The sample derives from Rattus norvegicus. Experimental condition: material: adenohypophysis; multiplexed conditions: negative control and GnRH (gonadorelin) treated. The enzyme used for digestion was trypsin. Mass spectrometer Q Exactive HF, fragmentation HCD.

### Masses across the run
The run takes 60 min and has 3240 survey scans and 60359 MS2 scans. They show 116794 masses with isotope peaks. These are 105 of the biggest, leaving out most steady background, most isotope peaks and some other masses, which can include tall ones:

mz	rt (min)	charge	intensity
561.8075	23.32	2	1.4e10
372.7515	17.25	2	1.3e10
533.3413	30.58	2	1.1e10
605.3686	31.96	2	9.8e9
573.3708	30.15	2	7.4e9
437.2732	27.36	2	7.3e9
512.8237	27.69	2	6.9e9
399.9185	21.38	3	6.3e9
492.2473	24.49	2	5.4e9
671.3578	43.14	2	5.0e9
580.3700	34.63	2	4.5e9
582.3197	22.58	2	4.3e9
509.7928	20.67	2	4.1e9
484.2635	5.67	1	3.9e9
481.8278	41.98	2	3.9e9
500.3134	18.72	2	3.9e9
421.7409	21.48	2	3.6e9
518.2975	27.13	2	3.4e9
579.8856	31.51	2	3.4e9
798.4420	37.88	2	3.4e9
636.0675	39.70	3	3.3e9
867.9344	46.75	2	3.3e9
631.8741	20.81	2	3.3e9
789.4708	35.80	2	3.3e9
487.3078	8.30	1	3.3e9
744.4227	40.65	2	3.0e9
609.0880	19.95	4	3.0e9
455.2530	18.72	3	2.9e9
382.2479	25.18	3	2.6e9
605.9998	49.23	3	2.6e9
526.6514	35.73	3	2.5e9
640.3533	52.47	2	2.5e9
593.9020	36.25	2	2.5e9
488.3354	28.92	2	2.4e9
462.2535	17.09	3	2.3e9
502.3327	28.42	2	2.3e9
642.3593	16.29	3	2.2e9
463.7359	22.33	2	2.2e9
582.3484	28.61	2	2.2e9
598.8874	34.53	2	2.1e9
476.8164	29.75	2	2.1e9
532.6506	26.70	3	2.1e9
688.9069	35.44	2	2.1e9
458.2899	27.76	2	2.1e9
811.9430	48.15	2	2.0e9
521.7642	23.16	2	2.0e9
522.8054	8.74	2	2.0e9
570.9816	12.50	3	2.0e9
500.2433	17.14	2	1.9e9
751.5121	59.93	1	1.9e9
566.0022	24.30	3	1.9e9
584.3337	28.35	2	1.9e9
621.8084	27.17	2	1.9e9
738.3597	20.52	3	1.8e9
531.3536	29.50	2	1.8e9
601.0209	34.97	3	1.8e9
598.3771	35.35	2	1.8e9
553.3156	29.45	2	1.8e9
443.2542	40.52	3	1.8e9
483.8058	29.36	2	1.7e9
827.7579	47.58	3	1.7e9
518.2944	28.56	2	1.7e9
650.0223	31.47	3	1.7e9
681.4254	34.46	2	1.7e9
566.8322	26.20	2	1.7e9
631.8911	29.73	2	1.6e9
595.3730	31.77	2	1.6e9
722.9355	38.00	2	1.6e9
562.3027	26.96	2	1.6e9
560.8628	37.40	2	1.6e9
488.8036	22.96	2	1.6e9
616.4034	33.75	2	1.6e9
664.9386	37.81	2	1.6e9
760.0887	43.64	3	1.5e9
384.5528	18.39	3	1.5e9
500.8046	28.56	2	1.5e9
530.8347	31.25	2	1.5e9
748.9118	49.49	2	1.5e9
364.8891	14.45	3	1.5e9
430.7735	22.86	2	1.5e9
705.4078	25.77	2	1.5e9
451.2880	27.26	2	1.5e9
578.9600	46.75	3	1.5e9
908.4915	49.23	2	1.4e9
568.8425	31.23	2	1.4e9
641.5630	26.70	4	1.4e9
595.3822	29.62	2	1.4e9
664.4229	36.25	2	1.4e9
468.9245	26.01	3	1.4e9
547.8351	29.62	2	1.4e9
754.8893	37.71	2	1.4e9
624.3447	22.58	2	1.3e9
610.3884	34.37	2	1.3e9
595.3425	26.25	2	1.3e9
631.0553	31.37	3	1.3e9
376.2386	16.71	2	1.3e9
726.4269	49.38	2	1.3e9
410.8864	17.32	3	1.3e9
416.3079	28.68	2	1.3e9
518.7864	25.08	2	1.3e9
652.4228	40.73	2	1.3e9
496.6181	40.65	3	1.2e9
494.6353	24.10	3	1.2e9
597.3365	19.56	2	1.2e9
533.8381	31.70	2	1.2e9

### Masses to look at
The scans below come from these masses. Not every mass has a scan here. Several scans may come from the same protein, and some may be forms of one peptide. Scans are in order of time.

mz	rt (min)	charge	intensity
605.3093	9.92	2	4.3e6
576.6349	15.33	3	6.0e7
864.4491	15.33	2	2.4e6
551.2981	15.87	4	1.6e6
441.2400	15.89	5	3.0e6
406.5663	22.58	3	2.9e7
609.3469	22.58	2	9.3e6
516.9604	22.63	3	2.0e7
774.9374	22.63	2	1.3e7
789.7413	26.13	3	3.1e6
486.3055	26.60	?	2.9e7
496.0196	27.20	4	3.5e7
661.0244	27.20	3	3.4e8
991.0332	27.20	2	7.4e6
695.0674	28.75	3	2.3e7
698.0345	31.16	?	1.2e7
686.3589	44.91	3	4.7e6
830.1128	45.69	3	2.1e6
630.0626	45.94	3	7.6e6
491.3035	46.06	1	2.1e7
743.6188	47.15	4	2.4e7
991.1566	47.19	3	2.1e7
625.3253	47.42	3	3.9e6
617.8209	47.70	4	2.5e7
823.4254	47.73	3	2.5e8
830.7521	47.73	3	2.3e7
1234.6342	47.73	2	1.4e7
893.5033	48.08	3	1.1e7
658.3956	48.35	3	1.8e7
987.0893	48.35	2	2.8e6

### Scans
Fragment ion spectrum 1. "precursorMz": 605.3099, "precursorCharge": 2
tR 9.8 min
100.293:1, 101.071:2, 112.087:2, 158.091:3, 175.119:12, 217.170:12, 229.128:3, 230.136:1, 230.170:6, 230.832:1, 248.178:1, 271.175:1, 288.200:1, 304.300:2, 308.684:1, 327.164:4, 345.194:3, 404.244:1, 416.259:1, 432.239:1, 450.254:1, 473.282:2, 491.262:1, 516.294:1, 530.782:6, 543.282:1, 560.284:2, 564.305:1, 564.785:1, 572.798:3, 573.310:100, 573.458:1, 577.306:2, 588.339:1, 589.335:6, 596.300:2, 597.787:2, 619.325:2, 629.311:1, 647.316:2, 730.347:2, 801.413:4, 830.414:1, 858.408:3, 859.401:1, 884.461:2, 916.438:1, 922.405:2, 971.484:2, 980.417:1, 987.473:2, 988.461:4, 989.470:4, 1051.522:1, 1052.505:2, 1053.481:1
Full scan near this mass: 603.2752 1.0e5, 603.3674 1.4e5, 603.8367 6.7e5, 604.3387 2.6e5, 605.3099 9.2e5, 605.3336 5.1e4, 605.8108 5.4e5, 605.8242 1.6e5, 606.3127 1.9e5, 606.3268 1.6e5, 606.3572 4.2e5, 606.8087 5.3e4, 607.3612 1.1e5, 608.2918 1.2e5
Putative IDs:
1. [+229.1629]-DQSSM[+15.9949]QLR: 90%
From: Phospholipid-transporting ATPase (Atp9a, A0A8I6GI47)
Assignments: imm Q = 101.071 | imm R-NH3 = 112.087 | y1-NH3 = 158.091 | y1 = 175.119 | whole tag = 230.170 | y2-NH3 = 271.175 | y2 = 288.200 | b1 = 345.194 | y3 = 416.259 | b3 = 560.284 | precursor-H2O++ = 596.300 | a4 = 619.325 | b4-H2O = 629.311 | b4 = 647.316 | b5-CH4SO = 730.347 | y7-CH4SO = 801.413 | b6-CH4SO = 858.408 | b6 = 922.405

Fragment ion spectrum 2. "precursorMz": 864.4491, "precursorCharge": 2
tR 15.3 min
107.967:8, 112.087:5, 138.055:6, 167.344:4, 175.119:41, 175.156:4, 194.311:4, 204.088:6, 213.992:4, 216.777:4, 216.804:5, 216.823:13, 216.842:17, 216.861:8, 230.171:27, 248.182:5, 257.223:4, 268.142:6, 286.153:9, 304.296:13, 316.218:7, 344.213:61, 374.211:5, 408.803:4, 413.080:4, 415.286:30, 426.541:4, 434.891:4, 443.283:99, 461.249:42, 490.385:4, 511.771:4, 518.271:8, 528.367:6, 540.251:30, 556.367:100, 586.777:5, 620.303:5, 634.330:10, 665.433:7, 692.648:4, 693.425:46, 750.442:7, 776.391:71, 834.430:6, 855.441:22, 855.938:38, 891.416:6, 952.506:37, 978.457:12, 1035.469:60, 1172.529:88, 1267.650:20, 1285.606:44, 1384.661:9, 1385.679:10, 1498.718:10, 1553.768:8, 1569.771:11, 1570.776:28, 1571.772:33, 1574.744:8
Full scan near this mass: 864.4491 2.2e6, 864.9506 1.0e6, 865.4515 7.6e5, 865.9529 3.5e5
Putative IDs:
1. [+229.1629]-NVIHGSDSVESAQR: 99%
From: Nucleoside diphosphate kinase (Nme3, A6HCY6)
Assignments: imm R-NH3 = 112.087 | y1 = 175.119 | whole tag = 230.171 | y2-NH3 = 286.153 | a1 = 316.218 | b1 = 344.213 | y3 = 374.211 | a2 = 415.286 | b2 = 443.283 | y4 = 461.249 | a3 = 528.367 | b3 = 556.367 | y11++ = 586.777 | b10++ = 634.330 | a4 = 665.433 | b4 = 693.425 | b5 = 750.442 | y7 = 776.391 | precursor-H2O++ = 855.441 | precursor-NH3++ = 855.938 | y8 = 891.416 | b7 = 952.506 | y9 = 978.457 | y10 = 1035.469 | y11 = 1172.529 | b10 = 1267.650 | y12 = 1285.606 | y13 = 1384.661 | b13 = 1553.768

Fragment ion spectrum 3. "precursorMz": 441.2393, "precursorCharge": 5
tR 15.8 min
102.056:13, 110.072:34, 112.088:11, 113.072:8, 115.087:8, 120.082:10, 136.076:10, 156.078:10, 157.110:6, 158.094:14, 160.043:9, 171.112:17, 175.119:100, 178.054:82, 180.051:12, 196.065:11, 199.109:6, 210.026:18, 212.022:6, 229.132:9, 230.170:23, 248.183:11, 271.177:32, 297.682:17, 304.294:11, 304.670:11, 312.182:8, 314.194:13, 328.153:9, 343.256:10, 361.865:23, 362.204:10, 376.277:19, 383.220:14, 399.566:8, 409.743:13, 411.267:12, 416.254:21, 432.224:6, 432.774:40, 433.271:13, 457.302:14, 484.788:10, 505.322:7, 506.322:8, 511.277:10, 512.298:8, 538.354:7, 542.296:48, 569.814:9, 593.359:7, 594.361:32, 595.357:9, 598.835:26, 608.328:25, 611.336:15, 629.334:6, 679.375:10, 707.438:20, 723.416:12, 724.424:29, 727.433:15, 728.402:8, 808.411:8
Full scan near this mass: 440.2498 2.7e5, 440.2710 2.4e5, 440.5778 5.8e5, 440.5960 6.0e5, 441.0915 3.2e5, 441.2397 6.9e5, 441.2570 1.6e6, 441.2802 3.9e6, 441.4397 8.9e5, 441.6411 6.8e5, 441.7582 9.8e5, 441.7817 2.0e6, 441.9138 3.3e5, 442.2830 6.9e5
Putative IDs:
1. [+229.1629]-K[+229.1629]EDHDLPTEAPQAHR: 99%
From: Activator of transcription and developmental regulator AUTS2 (Auts2, A0A8I5Y6H6)
Assignments: imm E = 102.056 | imm H = 110.072 | imm R-NH3 = 112.088 | y1-H2O = 157.110 | y1-NH3 = 158.094 | y1 = 175.119 | whole tag = 230.170 | y5++ = 304.670 | y2 = 312.182 | int PTE = 328.153 | b5+++ = 361.865 | y3 = 383.220 | b6+++ = 399.566 | b3++ = 416.254 | b4++ = 484.788 | y4 = 511.277 | b5++ = 542.296 | b6++ = 598.835 | y5 = 608.328 | y6 = 679.375 | y7 = 808.411

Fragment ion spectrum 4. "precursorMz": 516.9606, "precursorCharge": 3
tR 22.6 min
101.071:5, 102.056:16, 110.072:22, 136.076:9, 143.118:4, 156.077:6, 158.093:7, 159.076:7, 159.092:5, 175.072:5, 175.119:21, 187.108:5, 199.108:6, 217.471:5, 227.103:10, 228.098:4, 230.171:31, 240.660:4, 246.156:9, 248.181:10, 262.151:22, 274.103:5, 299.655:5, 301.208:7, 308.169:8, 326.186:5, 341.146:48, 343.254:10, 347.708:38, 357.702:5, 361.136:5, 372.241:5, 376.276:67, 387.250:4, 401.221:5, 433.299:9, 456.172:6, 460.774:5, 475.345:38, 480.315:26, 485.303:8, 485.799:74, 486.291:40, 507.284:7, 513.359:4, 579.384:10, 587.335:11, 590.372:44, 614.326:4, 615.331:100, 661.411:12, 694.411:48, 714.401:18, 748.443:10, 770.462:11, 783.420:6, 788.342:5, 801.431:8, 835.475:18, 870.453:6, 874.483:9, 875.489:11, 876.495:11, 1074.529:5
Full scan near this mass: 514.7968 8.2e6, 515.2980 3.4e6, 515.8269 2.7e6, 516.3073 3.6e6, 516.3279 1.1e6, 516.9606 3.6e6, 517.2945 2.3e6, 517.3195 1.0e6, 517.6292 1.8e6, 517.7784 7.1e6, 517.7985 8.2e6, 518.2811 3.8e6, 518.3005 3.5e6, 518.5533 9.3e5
Putative IDs:
1. [+229.1629]-AANEVSSADVK[+229.1629]: 99%
From: Limbic system-associated membrane protein (Lsamp, Q62813)
Assignments: imm E = 102.056 | whole tag = 230.171 | int SAD = 274.103 | b1 = 301.208 | int SSAD = 361.136 | y1 = 376.276 | y2 = 475.345 | b3 = 486.291 | a4 = 587.335 | y3 = 590.372 | b4 = 615.331 | y4 = 661.411 | b5 = 714.401 | y5 = 748.443 | b6-H2O = 783.420 | b6 = 801.431 | y6 = 835.475 | b7-H2O = 870.453 | b9 = 1074.529

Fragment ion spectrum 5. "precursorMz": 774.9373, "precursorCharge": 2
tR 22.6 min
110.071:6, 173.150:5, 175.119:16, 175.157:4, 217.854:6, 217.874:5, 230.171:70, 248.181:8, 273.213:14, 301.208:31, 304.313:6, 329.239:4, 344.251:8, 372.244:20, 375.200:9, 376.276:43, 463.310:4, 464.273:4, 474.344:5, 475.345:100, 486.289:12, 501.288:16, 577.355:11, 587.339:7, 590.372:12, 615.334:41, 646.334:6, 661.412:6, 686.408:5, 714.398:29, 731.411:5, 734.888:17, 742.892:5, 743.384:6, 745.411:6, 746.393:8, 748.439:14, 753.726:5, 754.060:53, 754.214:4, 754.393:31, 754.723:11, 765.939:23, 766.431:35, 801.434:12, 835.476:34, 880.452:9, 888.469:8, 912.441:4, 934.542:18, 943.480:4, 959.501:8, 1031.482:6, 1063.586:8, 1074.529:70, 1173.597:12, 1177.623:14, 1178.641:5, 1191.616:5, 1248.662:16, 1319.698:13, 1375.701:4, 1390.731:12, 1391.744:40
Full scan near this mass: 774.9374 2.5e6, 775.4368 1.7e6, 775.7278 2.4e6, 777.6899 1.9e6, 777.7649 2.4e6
The same neutral mass as scan 4, at another charge and at about the same time. Recurring here: that scan's b6, b9, y1, y2, y3, y4, y5 and y6.
Putative IDs:
1. [+229.1629]-AANEVSSADVK[+229.1629]: 99%
From: Limbic system-associated membrane protein (Lsamp, Q62813)
Assignments: whole tag = 230.171 | a1 = 273.213 | b1 = 301.208 | a2 = 344.251 | b2 = 372.244 | y1 = 376.276 | y2 = 475.345 | b3 = 486.289 | a4 = 587.339 | y3 = 590.372 | b4 = 615.334 | y4 = 661.412 | a5 = 686.408 | b5 = 714.398 | y5-NH3 = 731.411 | y5 = 748.439 | precursor-H2O++ = 765.939 | precursor-NH3++ = 766.431 | b6 = 801.434 | y6 = 835.476 | b7 = 888.469 | y7 = 934.542 | b8 = 959.501 | y8 = 1063.586 | b9 = 1074.529 | b10 = 1173.597 | y9 = 1177.623 | y10 = 1248.662

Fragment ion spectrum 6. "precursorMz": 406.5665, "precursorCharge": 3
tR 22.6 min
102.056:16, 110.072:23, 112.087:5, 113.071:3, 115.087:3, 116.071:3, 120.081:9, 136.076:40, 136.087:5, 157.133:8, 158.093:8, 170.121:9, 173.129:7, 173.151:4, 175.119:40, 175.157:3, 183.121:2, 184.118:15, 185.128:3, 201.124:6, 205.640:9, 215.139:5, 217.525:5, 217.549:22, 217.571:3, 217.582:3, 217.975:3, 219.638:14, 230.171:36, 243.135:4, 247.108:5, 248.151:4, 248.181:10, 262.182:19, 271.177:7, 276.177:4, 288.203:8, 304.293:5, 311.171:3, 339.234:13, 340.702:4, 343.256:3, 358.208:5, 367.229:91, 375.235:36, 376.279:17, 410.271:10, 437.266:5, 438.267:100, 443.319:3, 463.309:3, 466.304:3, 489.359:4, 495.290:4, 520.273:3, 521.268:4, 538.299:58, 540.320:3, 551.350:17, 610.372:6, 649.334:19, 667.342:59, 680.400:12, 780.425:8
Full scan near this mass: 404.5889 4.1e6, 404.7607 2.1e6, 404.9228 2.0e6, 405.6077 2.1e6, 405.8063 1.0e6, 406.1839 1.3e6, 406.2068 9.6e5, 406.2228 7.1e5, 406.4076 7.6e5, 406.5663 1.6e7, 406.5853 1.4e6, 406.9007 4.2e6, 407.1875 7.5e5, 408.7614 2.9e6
Putative IDs:
1. [+229.1629]-HALEYSLR: 99%
From: Limbic system-associated membrane protein (Lsamp, Q62813)
Assignments: imm E = 102.056 | imm H = 110.072 | imm R-NH3 = 112.087 | imm Y = 136.076 | int AL-CO = 157.133 | y1-NH3 = 158.093 | int SL-CO = 173.129 | y1 = 175.119 | b1++ = 184.118 | int AL = 185.128 | int SL = 201.124 | int LE-CO = 215.139 | b2++ = 219.638 | whole tag = 230.171 | int LE = 243.135 | y2-NH3 = 271.177 | b3++ = 276.177 | y2 = 288.203 | a1 = 339.234 | b4++ = 340.702 | y3-NH3 = 358.208 | b1 = 367.229 | y3 = 375.235 | a2 = 410.271 | b2 = 438.267 | y4-NH3 = 521.268 | y4 = 538.299 | b3 = 551.350 | y5-H2O = 649.334 | y5 = 667.342 | b4 = 680.400 | y6 = 780.425

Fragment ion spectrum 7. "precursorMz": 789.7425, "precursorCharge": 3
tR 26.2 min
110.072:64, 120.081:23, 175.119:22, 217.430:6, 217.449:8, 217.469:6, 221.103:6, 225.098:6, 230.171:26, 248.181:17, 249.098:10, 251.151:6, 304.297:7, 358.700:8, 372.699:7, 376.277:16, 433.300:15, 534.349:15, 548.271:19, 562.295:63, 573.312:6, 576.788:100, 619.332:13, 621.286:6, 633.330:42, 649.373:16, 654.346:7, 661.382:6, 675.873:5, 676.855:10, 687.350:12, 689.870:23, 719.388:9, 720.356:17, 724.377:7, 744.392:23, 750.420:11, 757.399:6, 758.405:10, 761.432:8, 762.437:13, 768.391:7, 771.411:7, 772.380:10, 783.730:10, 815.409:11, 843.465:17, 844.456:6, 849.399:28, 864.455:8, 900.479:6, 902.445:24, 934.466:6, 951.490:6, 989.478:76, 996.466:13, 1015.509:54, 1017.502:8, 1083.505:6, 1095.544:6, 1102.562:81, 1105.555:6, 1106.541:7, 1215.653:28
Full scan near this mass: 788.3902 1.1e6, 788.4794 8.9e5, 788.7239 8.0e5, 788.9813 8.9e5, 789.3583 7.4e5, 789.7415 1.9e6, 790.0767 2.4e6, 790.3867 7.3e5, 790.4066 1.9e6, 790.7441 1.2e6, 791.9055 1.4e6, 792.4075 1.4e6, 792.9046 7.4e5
Putative IDs:
1. [+229.1629]-TGC[+57.0215]PVVGDHLISSQNAQQAR: 99%
From: LisH domain-containing protein ARMC9 (Armc9, A1A5P5)
Assignments: imm H = 110.072 | y1 = 175.119 | whole tag = 230.171 | int HL = 251.151 | b3 = 548.271 | y5 = 573.312 | b9++ = 576.788 | b10++ = 633.330 | y12++ = 676.855 | y6 = 687.350 | b11++ = 689.870 | b12-H2O++ = 724.377 | b5 = 744.392 | precursor-H2O+++ = 783.730 | y7 = 815.409 | b6 = 843.465 | b7 = 900.479 | y8 = 902.445 | y9 = 989.478 | b8 = 1015.509 | y10 = 1102.562 | y11 = 1215.653

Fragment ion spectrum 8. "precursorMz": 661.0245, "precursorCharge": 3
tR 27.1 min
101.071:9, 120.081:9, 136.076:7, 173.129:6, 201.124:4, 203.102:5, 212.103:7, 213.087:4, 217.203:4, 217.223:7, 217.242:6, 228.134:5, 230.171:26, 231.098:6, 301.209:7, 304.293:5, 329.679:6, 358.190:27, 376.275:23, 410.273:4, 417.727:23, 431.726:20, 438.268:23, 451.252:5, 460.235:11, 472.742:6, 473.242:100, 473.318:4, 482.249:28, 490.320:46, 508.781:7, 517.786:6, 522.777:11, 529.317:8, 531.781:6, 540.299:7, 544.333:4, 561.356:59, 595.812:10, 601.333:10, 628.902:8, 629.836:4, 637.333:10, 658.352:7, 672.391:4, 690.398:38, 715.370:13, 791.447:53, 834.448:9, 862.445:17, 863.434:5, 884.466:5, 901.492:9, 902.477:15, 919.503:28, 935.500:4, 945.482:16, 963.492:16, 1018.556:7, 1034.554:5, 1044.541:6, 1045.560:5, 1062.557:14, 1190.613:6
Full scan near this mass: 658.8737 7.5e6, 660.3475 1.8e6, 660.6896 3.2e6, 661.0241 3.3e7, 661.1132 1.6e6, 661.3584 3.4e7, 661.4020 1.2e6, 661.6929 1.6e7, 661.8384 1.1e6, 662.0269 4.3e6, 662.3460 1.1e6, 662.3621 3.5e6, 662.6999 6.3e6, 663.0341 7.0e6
Putative IDs:
1. [+229.1629]-AHYGGFTVQTEANK[+229.1629]: 99%
From: Fibrinogen beta chain (Fgb, P14480)
Assignments: imm Q = 101.071 | imm F = 120.081 | imm Y = 136.076 | int TV-CO = 173.129 | int TV = 201.124 | int TE-CO = 203.102 | int TE-H2O = 213.087 | int VQ = 228.134 | whole tag = 230.171 | int TE = 231.098 | b1 = 301.209 | b4++ = 329.679 | b5++ = 358.190 | y1 = 376.275 | a2 = 410.273 | b6++ = 431.726 | b2 = 438.268 | y6-H2O++ = 451.252 | b7-H2O++ = 473.242 | b7++ = 482.249 | y2 = 490.320 | b8-H2O++ = 522.777 | b8++ = 531.781 | y3-NH3 = 544.333 | y3 = 561.356 | b9++ = 595.812 | b3 = 601.333 | b10-H2O++ = 637.333 | b4 = 658.352 | y4-H2O = 672.391 | y4 = 690.398 | b5 = 715.370 | y5 = 791.447 | a6 = 834.448 | b6 = 862.445 | y6-H2O = 901.492 | y6-NH3 = 902.477 | y6 = 919.503 | a7 = 935.500 | b7-H2O = 945.482 | b7 = 963.492 | b8-H2O = 1044.541 | b8 = 1062.557 | b9 = 1190.613

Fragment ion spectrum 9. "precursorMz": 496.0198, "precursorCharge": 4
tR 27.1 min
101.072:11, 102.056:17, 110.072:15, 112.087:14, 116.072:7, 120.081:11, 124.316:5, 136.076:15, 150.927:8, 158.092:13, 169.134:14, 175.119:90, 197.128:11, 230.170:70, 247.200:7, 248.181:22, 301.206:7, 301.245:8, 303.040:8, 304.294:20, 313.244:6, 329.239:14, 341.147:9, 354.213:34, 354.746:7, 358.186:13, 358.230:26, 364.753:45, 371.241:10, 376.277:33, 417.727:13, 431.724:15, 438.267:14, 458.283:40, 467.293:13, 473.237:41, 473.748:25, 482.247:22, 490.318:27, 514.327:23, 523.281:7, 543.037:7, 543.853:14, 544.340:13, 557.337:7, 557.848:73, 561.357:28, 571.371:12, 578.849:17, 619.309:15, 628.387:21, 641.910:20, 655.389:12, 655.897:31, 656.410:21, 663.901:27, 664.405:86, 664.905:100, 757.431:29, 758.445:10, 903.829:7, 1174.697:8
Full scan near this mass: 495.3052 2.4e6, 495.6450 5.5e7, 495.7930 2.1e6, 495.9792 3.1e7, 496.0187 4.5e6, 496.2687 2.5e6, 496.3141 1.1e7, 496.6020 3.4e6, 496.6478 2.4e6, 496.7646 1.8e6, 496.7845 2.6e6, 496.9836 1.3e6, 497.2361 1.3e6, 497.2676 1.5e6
The same neutral mass as scan 8, at another charge and at about the same time. The peaks in common include scan 8's b1, b2, b5++, b6++, b7++, y1, y2 and y3.
Putative IDs:
1. [+229.1629]-AHYGGFTVQTEANK[+229.1629]: 99%
From: Fibrinogen beta chain (Fgb, P14480)
Assignments: imm Q = 101.072 | imm E = 102.056 | imm H = 110.072 | imm F = 120.081 | imm Y = 136.076 | whole tag = 230.170 | b1 = 301.206 | b5++ = 358.186 | y1 = 376.277 | b6++ = 431.724 | b2 = 438.267 | b7-H2O++ = 473.237 | b7++ = 482.247 | y2 = 490.318 | y3 = 561.357

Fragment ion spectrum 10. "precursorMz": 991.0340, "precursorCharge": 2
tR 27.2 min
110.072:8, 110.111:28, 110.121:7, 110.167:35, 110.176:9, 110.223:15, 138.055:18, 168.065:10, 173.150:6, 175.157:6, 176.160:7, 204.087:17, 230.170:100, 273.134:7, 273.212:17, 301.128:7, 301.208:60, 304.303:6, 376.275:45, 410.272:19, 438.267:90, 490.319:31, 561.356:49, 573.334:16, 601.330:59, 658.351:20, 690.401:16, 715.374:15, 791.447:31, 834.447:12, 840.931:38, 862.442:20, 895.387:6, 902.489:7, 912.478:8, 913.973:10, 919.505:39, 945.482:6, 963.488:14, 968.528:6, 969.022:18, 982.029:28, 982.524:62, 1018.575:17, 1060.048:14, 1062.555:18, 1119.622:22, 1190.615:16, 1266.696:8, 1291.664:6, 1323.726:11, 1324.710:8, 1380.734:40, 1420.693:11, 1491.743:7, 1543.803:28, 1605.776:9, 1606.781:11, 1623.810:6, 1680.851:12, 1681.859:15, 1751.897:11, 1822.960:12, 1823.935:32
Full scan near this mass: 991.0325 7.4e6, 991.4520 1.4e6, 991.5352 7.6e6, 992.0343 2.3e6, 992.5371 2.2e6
The same neutral mass as scan 8, in a different charge state and at about the same time. Recurring here: scan 8's b8, b9, y1, y2, y3, y4, y5 and y6.
Putative IDs:
1. [+229.1629]-AHYGGFTVQTEANK[+229.1629]: 99%
From: Fibrinogen beta chain (Fgb, P14480)
Assignments: imm H = 110.072 | whole tag = 230.170 | int HY-CO = 273.134 | a1 = 273.212 | int HY = 301.128 | b1 = 301.208 | y1 = 376.275 | a2 = 410.272 | b2 = 438.267 | y2 = 490.319 | y3 = 561.356 | a3 = 573.334 | b3 = 601.330 | b4 = 658.351 | y4 = 690.401 | b5 = 715.374 | y5 = 791.447 | a6 = 834.447 | y13++ = 840.931 | b6 = 862.442 | y6 = 919.505 | b7-H2O = 945.482 | b7 = 963.488 | precursor-H2O++ = 982.029 | precursor-NH3++ = 982.524 | y7 = 1018.575 | b8 = 1062.555 | y8 = 1119.622 | b9 = 1190.615 | y9 = 1266.696 | b10 = 1291.664 | y11 = 1380.734 | b12 = 1491.743 | y12 = 1543.803 | b13 = 1605.776 | b13 iso1 = 1606.781 | y13 = 1680.851 | y13 iso1 = 1681.859

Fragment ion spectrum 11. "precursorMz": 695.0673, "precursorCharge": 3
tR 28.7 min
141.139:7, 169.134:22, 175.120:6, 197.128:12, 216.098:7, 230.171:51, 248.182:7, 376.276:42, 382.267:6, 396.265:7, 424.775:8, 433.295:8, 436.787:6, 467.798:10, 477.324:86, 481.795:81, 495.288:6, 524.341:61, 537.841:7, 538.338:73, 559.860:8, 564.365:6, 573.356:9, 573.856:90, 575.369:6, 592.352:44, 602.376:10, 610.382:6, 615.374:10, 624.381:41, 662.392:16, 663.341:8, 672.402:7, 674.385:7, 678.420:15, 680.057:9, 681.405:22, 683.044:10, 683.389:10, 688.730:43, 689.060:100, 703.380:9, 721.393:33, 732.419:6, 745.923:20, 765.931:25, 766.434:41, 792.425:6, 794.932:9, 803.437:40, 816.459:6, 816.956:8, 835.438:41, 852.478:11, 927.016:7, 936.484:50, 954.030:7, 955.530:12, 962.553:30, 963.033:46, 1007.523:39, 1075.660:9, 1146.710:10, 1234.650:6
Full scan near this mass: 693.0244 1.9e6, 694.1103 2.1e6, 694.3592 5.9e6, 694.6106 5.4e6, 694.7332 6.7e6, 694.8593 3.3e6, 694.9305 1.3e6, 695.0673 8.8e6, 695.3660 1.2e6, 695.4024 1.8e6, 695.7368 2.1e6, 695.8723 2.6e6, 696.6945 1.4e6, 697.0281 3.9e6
Putative IDs:
1. [+229.1629]-K[+229.1629]GFGNIATNEDTK[+229.1629] via the M+1 peak: 99%
From: Fibrinogen beta chain (Fgb, P14480)
Assignments: int TN = 216.098 | whole tag = 230.171 | y1 = 376.276 | b3++ = 396.265 | b4++ = 424.775 | y2 = 477.324 | b5++ = 481.795 | b6++ = 538.338 | b7++ = 573.856 | y3 = 592.352 | b8-H2O++ = 615.374 | b8++ = 624.381 | b9-H2O++ = 672.402 | b9++ = 681.405 | precursor-H2O+++ = 688.730 | precursor-NH3+++ = 689.060 | y4-H2O = 703.380 | y4 = 721.393 | b10++ = 745.923 | b11++ = 803.437 | y5 = 835.438 | y6 = 936.484 | y7 = 1007.523 | b6 = 1075.660 | b7 = 1146.710 | y9 = 1234.650

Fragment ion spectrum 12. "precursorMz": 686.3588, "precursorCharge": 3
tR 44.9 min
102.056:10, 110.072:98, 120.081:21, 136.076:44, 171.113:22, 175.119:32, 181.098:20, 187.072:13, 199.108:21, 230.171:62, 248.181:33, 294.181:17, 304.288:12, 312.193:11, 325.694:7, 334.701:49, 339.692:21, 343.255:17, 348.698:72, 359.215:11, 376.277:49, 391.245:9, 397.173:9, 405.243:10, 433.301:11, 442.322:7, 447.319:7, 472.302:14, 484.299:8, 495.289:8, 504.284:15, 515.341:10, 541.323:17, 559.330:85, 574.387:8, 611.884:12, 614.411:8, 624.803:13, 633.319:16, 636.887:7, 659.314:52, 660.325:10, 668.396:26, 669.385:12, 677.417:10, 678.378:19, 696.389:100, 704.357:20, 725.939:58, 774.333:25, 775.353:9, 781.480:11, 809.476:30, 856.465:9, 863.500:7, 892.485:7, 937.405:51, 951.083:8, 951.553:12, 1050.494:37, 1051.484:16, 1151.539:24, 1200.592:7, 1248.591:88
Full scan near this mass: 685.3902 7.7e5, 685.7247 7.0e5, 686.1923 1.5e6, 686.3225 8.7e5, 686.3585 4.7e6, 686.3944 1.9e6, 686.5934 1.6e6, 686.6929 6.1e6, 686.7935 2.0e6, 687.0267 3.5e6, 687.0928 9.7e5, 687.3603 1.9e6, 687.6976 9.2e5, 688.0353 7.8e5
Putative IDs:
1. [+229.1629]-ELSHLPTLYDYSAYR: 99%
From: Complement component C7 (C7, A0ABK0M8W6)
Assignments: imm E = 102.056 | imm H = 110.072 | imm Y = 136.076 | int PT-CO = 171.113 | y1 = 175.119 | int PT-H2O = 181.098 | int PT = 199.108 | whole tag = 230.171 | int LPT-H2O = 294.181 | int LPT = 312.193 | b4-H2O++ = 339.692 | b4++ = 348.698 | b1 = 359.215 | b5++ = 405.243 | b2 = 472.302 | b7-H2O++ = 495.289 | b7++ = 504.284 | b3-H2O = 541.323 | b3 = 559.330 | y10++ = 624.803 | y5 = 659.314 | a4 = 668.396 | b4-H2O = 678.378 | b4 = 696.389 | y6 = 774.333 | a5 = 781.480 | b5 = 809.476 | y7 = 937.405 | y8 = 1050.494 | y9 = 1151.539 | y10 = 1248.591

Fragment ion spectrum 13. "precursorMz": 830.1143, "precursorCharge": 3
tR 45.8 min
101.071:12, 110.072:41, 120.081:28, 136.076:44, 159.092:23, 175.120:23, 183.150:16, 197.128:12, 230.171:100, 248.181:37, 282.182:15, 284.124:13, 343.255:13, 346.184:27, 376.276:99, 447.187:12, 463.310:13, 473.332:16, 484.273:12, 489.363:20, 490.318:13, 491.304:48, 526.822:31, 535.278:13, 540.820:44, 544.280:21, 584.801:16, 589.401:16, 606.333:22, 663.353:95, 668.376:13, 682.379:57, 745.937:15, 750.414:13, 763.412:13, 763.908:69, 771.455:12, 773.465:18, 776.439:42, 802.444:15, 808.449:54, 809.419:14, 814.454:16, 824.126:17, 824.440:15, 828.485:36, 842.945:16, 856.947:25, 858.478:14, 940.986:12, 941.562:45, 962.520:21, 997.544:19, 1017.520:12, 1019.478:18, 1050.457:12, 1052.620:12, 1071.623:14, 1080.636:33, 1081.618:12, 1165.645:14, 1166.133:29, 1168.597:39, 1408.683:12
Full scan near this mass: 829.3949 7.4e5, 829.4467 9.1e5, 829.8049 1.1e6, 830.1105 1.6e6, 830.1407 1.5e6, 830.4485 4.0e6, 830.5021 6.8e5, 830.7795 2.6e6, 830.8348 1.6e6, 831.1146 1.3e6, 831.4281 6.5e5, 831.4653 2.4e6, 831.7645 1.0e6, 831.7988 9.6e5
Putative IDs:
1. [+229.1629]-K[+229.1629]YC[+57.0215]GLPGEYWLGN[+0.9840]DK[+229.1629]: 99%
From: Fibrinogen beta chain (Fgb, P14480)
Assignments: imm Y = 136.076 | imm W = 159.092 | whole tag = 230.171 | int PGE = 284.124 | y1 = 376.276 | int PGEY = 447.187 | b4++ = 484.273 | y2 = 491.304 | b5++ = 540.820 | y3 = 606.333 | y4 = 663.353 | b8++ = 682.379 | b9++ = 763.908 | y5 = 776.439 | precursor-NH3+++ = 824.440 | b10++ = 856.947 | y6 = 962.520 | b5 = 1080.636 | y10 = 1408.683

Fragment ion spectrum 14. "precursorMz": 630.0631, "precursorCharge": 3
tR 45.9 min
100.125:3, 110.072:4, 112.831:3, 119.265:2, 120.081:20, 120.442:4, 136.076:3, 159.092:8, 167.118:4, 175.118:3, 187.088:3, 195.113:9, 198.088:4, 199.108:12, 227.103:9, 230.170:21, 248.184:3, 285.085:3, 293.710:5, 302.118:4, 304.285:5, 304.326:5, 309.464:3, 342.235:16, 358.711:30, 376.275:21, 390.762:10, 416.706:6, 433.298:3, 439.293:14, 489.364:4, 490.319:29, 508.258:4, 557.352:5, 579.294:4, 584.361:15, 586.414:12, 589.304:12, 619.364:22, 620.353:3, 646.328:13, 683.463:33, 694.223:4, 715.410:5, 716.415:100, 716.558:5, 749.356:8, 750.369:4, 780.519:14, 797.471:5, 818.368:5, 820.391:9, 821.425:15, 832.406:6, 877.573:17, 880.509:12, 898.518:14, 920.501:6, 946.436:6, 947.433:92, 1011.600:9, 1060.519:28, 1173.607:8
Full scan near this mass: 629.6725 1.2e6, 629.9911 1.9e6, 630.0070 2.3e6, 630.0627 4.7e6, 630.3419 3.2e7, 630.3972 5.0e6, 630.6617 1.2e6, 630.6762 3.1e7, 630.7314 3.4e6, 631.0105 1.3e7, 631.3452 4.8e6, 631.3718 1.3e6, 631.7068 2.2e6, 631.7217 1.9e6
Putative IDs:
1. [+229.1629]-SGPIVGGTLPPPPIK[+229.1629]: 99%
From: YTH domain-containing family protein (Ythdf1, F7F2Q6)
Assignments: whole tag = 230.170 | y3++ = 293.710 | y4++ = 342.235 | y1 = 376.275 | y5++ = 390.762 | y6++ = 439.293 | y2 = 489.364 | b4 = 584.361 | y3 = 586.414 | y4 = 683.463 | y5 = 780.519 | b7 = 797.471 | y6 = 877.573 | b8-H2O = 880.509 | b8 = 898.518 | b9 = 1011.600
Likely interfering peptide: [+229.1629]-ETEGWDILPENK[+229.1629], 3+, precursor 630.34. Ions: y2 = 490.319 | b3 = 589.304 | y3 = 619.364 | b4 = 646.328 | y4 = 716.415 | b5 = 832.406 | b6 = 947.433 | b7 = 1060.519

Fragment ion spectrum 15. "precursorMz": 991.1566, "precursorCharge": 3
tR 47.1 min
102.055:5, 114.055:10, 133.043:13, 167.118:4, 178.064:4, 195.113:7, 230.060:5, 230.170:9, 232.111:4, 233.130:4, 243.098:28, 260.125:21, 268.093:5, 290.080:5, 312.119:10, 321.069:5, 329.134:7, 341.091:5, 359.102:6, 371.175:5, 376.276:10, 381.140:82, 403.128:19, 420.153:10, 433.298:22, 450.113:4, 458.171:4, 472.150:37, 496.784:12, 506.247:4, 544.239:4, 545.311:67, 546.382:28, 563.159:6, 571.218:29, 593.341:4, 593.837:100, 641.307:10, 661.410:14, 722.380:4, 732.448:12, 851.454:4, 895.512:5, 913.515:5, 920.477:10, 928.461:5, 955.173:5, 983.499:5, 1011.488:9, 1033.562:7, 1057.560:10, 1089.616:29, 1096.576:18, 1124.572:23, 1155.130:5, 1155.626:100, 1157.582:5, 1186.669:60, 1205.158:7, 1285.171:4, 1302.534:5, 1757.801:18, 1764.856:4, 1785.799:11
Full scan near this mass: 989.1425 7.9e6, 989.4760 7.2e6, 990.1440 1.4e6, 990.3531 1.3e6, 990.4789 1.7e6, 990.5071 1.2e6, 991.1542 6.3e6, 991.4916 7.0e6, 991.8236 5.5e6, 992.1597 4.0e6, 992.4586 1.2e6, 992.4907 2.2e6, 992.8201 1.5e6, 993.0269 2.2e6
Putative IDs:
1. [+42.0106]-AEC[+57.0215]C[+57.0215]VPVC[+57.0215]QRPIC[+57.0215]IPPPYADLGK[+229.1629]: 99%
From: Non-selective voltage-gated ion channel VDAC2 (Vdac2, P81155)
Assignments: imm E = 102.055 | b1 = 114.055 | imm C(cam) = 133.043 | int PP-CO = 167.118 | int PP = 195.113 | whole tag = 230.170 | b2 = 243.098 | int EC[+57.0215] = 290.080 | int C[+57.0215]C[+57.0215] = 321.069 | int PIC[+57.0215] = 371.175 | y1 = 376.276 | b3 = 403.128 | y2 = 433.298 | int EC[+57.0215]C[+57.0215] = 450.113 | y7++ = 496.784 | int PPYAD = 544.239 | y8++ = 545.311 | y3 = 546.382 | b4 = 563.159 | y9++ = 593.837 | y4 = 661.410 | y5 = 732.448 | y6 = 895.512 | y14++ = 913.515 | y16++ = 1057.560 | y8 = 1089.616 | y18++ = 1155.626 | y9 = 1186.669 | y19++ = 1205.158 | y20++ = 1285.171 | b10 = 1302.534 | a14 = 1757.801 | b14 = 1785.799

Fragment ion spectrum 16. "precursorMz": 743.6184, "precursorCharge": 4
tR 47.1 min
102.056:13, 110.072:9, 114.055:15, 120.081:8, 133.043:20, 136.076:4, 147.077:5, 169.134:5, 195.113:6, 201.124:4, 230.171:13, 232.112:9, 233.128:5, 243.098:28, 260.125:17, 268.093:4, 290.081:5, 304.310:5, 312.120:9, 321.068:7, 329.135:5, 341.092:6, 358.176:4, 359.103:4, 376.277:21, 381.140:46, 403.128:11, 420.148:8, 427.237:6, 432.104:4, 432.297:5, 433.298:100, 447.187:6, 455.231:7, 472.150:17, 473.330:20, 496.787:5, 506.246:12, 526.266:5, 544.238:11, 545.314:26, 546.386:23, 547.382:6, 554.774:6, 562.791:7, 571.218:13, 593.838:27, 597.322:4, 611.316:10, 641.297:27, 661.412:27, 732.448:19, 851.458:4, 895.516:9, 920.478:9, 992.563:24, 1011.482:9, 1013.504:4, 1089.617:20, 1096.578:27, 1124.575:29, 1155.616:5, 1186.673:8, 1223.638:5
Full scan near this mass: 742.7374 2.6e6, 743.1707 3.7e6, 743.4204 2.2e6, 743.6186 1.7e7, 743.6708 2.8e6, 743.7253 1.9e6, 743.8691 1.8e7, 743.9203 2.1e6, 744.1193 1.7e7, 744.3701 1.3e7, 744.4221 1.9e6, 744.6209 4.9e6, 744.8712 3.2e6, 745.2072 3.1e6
The same neutral mass as scan 15, at another charge and at about the same time. Shared peaks include that scan's y5, y6, y7++, y8, y8++, y9, y9++ and y18++.
Putative IDs:
1. [+42.0106]-AEC[+57.0215]C[+57.0215]VPVC[+57.0215]QRPIC[+57.0215]IPPPYADLGK[+229.1629]: 99%
From: Non-selective voltage-gated ion channel VDAC2 (Vdac2, P81155)
Assignments: imm E = 102.056 | b1 = 114.055 | imm C(cam) = 133.043 | imm Y = 136.076 | int PP = 195.113 | whole tag = 230.171 | b2 = 243.098 | int EC[+57.0215] = 290.081 | int C[+57.0215]C[+57.0215] = 321.068 | int PPY = 358.176 | y1 = 376.277 | b3 = 403.128 | y2 = 433.298 | int PYAD = 447.187 | int PPPY = 455.231 | y7++ = 496.787 | int PPPYA = 526.266 | int PPYAD = 544.238 | y8++ = 545.314 | y3 = 546.386 | y9++ = 593.838 | int PPPYAD = 641.297 | y4 = 661.412 | y5 = 732.448 | y6 = 895.516 | y7 = 992.563 | y8 = 1089.617 | y18++ = 1155.616 | y9 = 1186.673

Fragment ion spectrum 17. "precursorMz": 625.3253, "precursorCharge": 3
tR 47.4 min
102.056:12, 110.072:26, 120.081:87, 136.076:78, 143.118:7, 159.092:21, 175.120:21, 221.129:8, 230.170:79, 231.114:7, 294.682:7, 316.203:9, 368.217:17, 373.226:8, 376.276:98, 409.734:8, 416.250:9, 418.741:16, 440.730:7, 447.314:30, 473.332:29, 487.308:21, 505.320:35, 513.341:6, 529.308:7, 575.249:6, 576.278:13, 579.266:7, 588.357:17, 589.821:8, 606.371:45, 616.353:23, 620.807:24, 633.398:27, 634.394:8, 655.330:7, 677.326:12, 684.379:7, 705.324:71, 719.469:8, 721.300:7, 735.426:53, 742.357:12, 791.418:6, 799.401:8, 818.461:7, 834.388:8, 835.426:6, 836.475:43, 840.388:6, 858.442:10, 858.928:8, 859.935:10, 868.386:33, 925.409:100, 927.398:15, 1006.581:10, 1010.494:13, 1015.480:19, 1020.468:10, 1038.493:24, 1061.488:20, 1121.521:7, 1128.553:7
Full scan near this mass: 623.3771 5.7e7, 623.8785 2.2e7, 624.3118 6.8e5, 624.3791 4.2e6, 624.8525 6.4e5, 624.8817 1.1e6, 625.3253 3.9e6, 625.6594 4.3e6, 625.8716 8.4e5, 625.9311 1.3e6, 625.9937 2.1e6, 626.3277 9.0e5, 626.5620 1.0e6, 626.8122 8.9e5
Putative IDs: no confident match

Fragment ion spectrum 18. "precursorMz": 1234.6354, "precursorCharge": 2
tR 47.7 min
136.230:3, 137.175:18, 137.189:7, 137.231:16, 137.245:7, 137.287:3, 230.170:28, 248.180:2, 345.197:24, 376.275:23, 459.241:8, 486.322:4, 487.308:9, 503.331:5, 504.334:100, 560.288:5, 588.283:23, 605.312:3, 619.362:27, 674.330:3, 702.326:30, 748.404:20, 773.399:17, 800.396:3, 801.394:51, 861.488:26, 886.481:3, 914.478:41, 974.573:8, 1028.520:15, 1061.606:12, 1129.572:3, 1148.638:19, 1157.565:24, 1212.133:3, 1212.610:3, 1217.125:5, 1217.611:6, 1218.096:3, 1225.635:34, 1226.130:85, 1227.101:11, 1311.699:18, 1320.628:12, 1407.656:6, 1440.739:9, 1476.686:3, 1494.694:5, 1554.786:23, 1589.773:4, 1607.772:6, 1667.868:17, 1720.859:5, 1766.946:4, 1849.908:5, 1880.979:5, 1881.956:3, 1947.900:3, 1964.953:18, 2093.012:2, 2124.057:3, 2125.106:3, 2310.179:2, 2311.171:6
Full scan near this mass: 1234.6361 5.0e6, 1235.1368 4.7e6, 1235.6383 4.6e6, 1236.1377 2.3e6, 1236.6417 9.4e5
Putative IDs:
1. [+229.1629]-DNENVINEYSSILEDQK[+229.1629]: 99%
From: Fibrinogen beta chain (Fgb, P14480)
Assignments: whole tag = 230.170 | b1 = 345.197 | y1 = 376.275 | b2 = 459.241 | y2-H2O = 486.322 | y2-NH3 = 487.308 | y2 = 504.334 | a3 = 560.288 | b3 = 588.283 | y3 = 619.362 | a4 = 674.330 | b4 = 702.326 | y4 = 748.404 | a5 = 773.399 | b5 = 801.394 | y5 = 861.488 | a6 = 886.481 | b6 = 914.478 | y6 = 974.573 | b7 = 1028.520 | y7 = 1061.606 | a8 = 1129.572 | y8 = 1148.638 | b8 = 1157.565 | precursor-H2O++ = 1225.635 | precursor-H2O++ iso1 = 1226.130 | y9 = 1311.699 | b9 = 1320.628 | b10 = 1407.656 | y10 = 1440.739 | b11-H2O = 1476.686 | b11 = 1494.694 | y11 = 1554.786 | b12-H2O = 1589.773 | b12 = 1607.772 | y12 = 1667.868 | b13 = 1720.859 | y13 = 1766.946 | b14 = 1849.908 | y14 = 1880.979 | b15-NH3 = 1947.900 | y16 = 2124.057

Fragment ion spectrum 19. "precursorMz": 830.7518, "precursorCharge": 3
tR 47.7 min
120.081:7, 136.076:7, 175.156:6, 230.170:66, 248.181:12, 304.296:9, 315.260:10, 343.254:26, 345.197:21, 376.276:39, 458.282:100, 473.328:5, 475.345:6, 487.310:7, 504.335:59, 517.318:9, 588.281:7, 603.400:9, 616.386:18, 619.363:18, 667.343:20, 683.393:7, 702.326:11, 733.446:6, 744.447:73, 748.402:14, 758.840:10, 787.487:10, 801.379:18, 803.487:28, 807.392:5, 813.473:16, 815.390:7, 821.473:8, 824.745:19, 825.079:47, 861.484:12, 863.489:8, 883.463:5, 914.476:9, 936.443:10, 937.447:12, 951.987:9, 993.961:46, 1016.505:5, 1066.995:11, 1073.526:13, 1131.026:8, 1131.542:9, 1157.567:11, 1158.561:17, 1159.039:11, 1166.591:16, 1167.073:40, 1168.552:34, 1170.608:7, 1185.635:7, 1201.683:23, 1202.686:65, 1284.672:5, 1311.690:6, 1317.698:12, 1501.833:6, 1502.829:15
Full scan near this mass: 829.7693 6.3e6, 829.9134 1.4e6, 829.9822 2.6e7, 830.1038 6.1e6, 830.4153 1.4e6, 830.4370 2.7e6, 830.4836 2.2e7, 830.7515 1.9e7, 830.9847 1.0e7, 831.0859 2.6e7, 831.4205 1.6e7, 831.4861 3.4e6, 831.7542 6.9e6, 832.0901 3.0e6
Putative IDs: none found

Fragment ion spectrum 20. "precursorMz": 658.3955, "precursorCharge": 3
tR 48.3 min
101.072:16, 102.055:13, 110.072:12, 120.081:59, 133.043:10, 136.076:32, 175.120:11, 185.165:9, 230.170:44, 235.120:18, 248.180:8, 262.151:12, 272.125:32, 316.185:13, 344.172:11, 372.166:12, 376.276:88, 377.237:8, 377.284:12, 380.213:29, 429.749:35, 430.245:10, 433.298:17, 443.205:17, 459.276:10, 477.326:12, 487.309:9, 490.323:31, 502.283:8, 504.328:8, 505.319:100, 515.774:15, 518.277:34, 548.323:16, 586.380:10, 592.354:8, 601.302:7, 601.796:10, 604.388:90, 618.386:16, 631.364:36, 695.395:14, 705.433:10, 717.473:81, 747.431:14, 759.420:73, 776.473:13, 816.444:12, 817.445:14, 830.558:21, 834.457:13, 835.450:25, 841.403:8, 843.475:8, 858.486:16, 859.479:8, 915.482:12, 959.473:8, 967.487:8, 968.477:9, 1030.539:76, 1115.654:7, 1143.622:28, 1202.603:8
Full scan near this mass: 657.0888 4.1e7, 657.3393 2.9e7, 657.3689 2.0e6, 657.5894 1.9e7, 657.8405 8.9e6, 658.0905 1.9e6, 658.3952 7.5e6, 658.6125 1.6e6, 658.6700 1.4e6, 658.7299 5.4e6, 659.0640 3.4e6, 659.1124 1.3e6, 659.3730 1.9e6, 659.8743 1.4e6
Putative IDs:
1. [+229.1629]-SSNIQVGDLILVEK[+229.1629]: 99%
From: Phospholipid-transporting ATPase (Atp9a, A0A8I6GI47)
Assignments: imm Q = 101.072 | imm E = 102.055 | whole tag = 230.170 | int VGD = 272.125 | y1 = 376.276 | y2-H2O = 487.309 | y2 = 505.319 | b3 = 518.277 | y3-H2O = 586.380 | y3 = 604.388 | b4 = 631.364 | y4 = 717.473 | b5 = 759.420 | y12-H2O++ = 776.473 | y5 = 830.558 | b6 = 858.486 | b8 = 1030.539 | b9 = 1143.622

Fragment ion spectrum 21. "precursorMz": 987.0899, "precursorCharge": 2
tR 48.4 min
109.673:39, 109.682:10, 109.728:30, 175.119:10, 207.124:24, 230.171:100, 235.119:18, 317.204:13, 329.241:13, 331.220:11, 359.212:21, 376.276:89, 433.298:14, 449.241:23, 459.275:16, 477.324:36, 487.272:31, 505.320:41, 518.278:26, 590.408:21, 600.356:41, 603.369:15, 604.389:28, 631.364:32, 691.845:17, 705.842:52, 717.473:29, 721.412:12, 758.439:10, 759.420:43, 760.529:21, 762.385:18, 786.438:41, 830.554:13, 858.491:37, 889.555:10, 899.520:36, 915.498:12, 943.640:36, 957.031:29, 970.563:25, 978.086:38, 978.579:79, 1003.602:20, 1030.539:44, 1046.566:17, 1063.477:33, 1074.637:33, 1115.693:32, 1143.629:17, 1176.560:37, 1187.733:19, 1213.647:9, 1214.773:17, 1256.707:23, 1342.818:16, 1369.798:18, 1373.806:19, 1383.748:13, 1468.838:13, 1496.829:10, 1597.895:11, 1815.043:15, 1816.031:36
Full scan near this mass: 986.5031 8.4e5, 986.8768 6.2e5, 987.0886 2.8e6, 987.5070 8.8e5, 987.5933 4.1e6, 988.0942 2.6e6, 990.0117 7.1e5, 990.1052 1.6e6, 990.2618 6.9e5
The same neutral mass as scan 20, in a different charge state and at about the same time. The peaks in common include that scan's b6, b8, b9, y1, y2, y3, y4 and y5.
Putative IDs:
1. [+229.1629]-SSNIQVGDLILVEK[+229.1629]: 99%
From: Phospholipid-transporting ATPase (Atp9a, A0A8I6GI47)
Assignments: whole tag = 230.171 | b1 = 317.204 | y1 = 376.276 | y2 = 505.320 | b3 = 518.278 | a4 = 603.369 | y3 = 604.389 | b4 = 631.364 | y4 = 717.473 | b5 = 759.420 | y5 = 830.554 | b6 = 858.491 | y6 = 943.640 | precursor-H2O++ = 978.086 | precursor-NH3++ = 978.579 | b8 = 1030.539 | y8 = 1115.693 | b9 = 1143.629 | y9 = 1214.773 | b10 = 1256.707 | y10 = 1342.818 | b11 = 1369.798 | b13 = 1597.895

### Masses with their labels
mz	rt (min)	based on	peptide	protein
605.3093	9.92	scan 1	[+229.1629]-DQSSM[+15.9949]QLR	Atp9a
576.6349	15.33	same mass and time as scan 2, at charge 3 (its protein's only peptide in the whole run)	[+229.1629]-NVIHGSDSVESAQR	Nme3 (rests on one peptide)
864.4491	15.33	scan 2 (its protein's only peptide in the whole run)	[+229.1629]-NVIHGSDSVESAQR	Nme3 (rests on one peptide)
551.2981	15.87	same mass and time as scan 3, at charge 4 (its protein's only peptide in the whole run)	[+229.1629]-K[+229.1629]EDHDLPTEAPQAHR	Auts2 (rests on one peptide)
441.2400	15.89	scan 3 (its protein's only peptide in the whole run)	[+229.1629]-K[+229.1629]EDHDLPTEAPQAHR	Auts2 (rests on one peptide)
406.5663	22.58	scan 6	[+229.1629]-HALEYSLR	Lsamp
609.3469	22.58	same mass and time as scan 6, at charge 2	[+229.1629]-HALEYSLR	Lsamp
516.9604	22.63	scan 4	[+229.1629]-AANEVSSADVK[+229.1629]	Lsamp
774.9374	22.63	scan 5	[+229.1629]-AANEVSSADVK[+229.1629]	Lsamp
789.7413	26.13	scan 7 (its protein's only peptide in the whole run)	[+229.1629]-TGC[+57.0215]PVVGDHLISSQNAQQAR	Armc9 (rests on one peptide)
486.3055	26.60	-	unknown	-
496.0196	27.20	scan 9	[+229.1629]-AHYGGFTVQTEANK[+229.1629]	Fgb
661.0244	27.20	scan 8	[+229.1629]-AHYGGFTVQTEANK[+229.1629]	Fgb
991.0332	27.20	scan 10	[+229.1629]-AHYGGFTVQTEANK[+229.1629]	Fgb
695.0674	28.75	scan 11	[+229.1629]-K[+229.1629]GFGNIATNEDTK[+229.1629] via the M+1 peak	Fgb
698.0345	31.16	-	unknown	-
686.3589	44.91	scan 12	[+229.1629]-ELSHLPTLYDYSAYR	Complement component C7 (A0ABK0M8W6)
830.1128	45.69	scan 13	[+229.1629]-K[+229.1629]YC[+57.0215]GLPGEYWLGN[+0.9840]DK[+229.1629]	Fgb
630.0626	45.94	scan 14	[+229.1629]-SGPIVGGTLPPPPIK[+229.1629]	Ythdf1
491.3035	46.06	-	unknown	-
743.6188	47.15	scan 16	[+42.0106]-AEC[+57.0215]C[+57.0215]VPVC[+57.0215]QRPIC[+57.0215]IPPPYADLGK[+229.1629]	Vdac2
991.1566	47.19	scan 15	[+42.0106]-AEC[+57.0215]C[+57.0215]VPVC[+57.0215]QRPIC[+57.0215]IPPPYADLGK[+229.1629]	Vdac2
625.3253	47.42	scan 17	unknown	-
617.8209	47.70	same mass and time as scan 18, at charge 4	[+229.1629]-DNENVINEYSSILEDQK[+229.1629]	Fgb
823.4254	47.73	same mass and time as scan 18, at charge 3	[+229.1629]-DNENVINEYSSILEDQK[+229.1629]	Fgb
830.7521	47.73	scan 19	unknown	-
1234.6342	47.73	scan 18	[+229.1629]-DNENVINEYSSILEDQK[+229.1629]	Fgb
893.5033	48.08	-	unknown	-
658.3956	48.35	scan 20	[+229.1629]-SSNIQVGDLILVEK[+229.1629]	Atp9a
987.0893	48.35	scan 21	[+229.1629]-SSNIQVGDLILVEK[+229.1629]	Atp9a

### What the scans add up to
- Scans 1, 20 and 21: 2 peptides of Phospholipid-transporting ATPase (Atp9a, A0A8I6GI47). These scans cover residues 210-223 and 578-585 of its 1105 residues.
- Scans 4, 5 and 6: 2 peptides of Limbic system-associated membrane protein (Lsamp, Q62813). These scans cover residues 90-97 and 199-209 of its 338 residues.
- Scans 8, 9, 10, 11, 13 and 18: 4 peptides of Fibrinogen beta chain (Fgb, P14480). These scans cover residues 152-168, 289-316 and 342-355 of its 479 residues.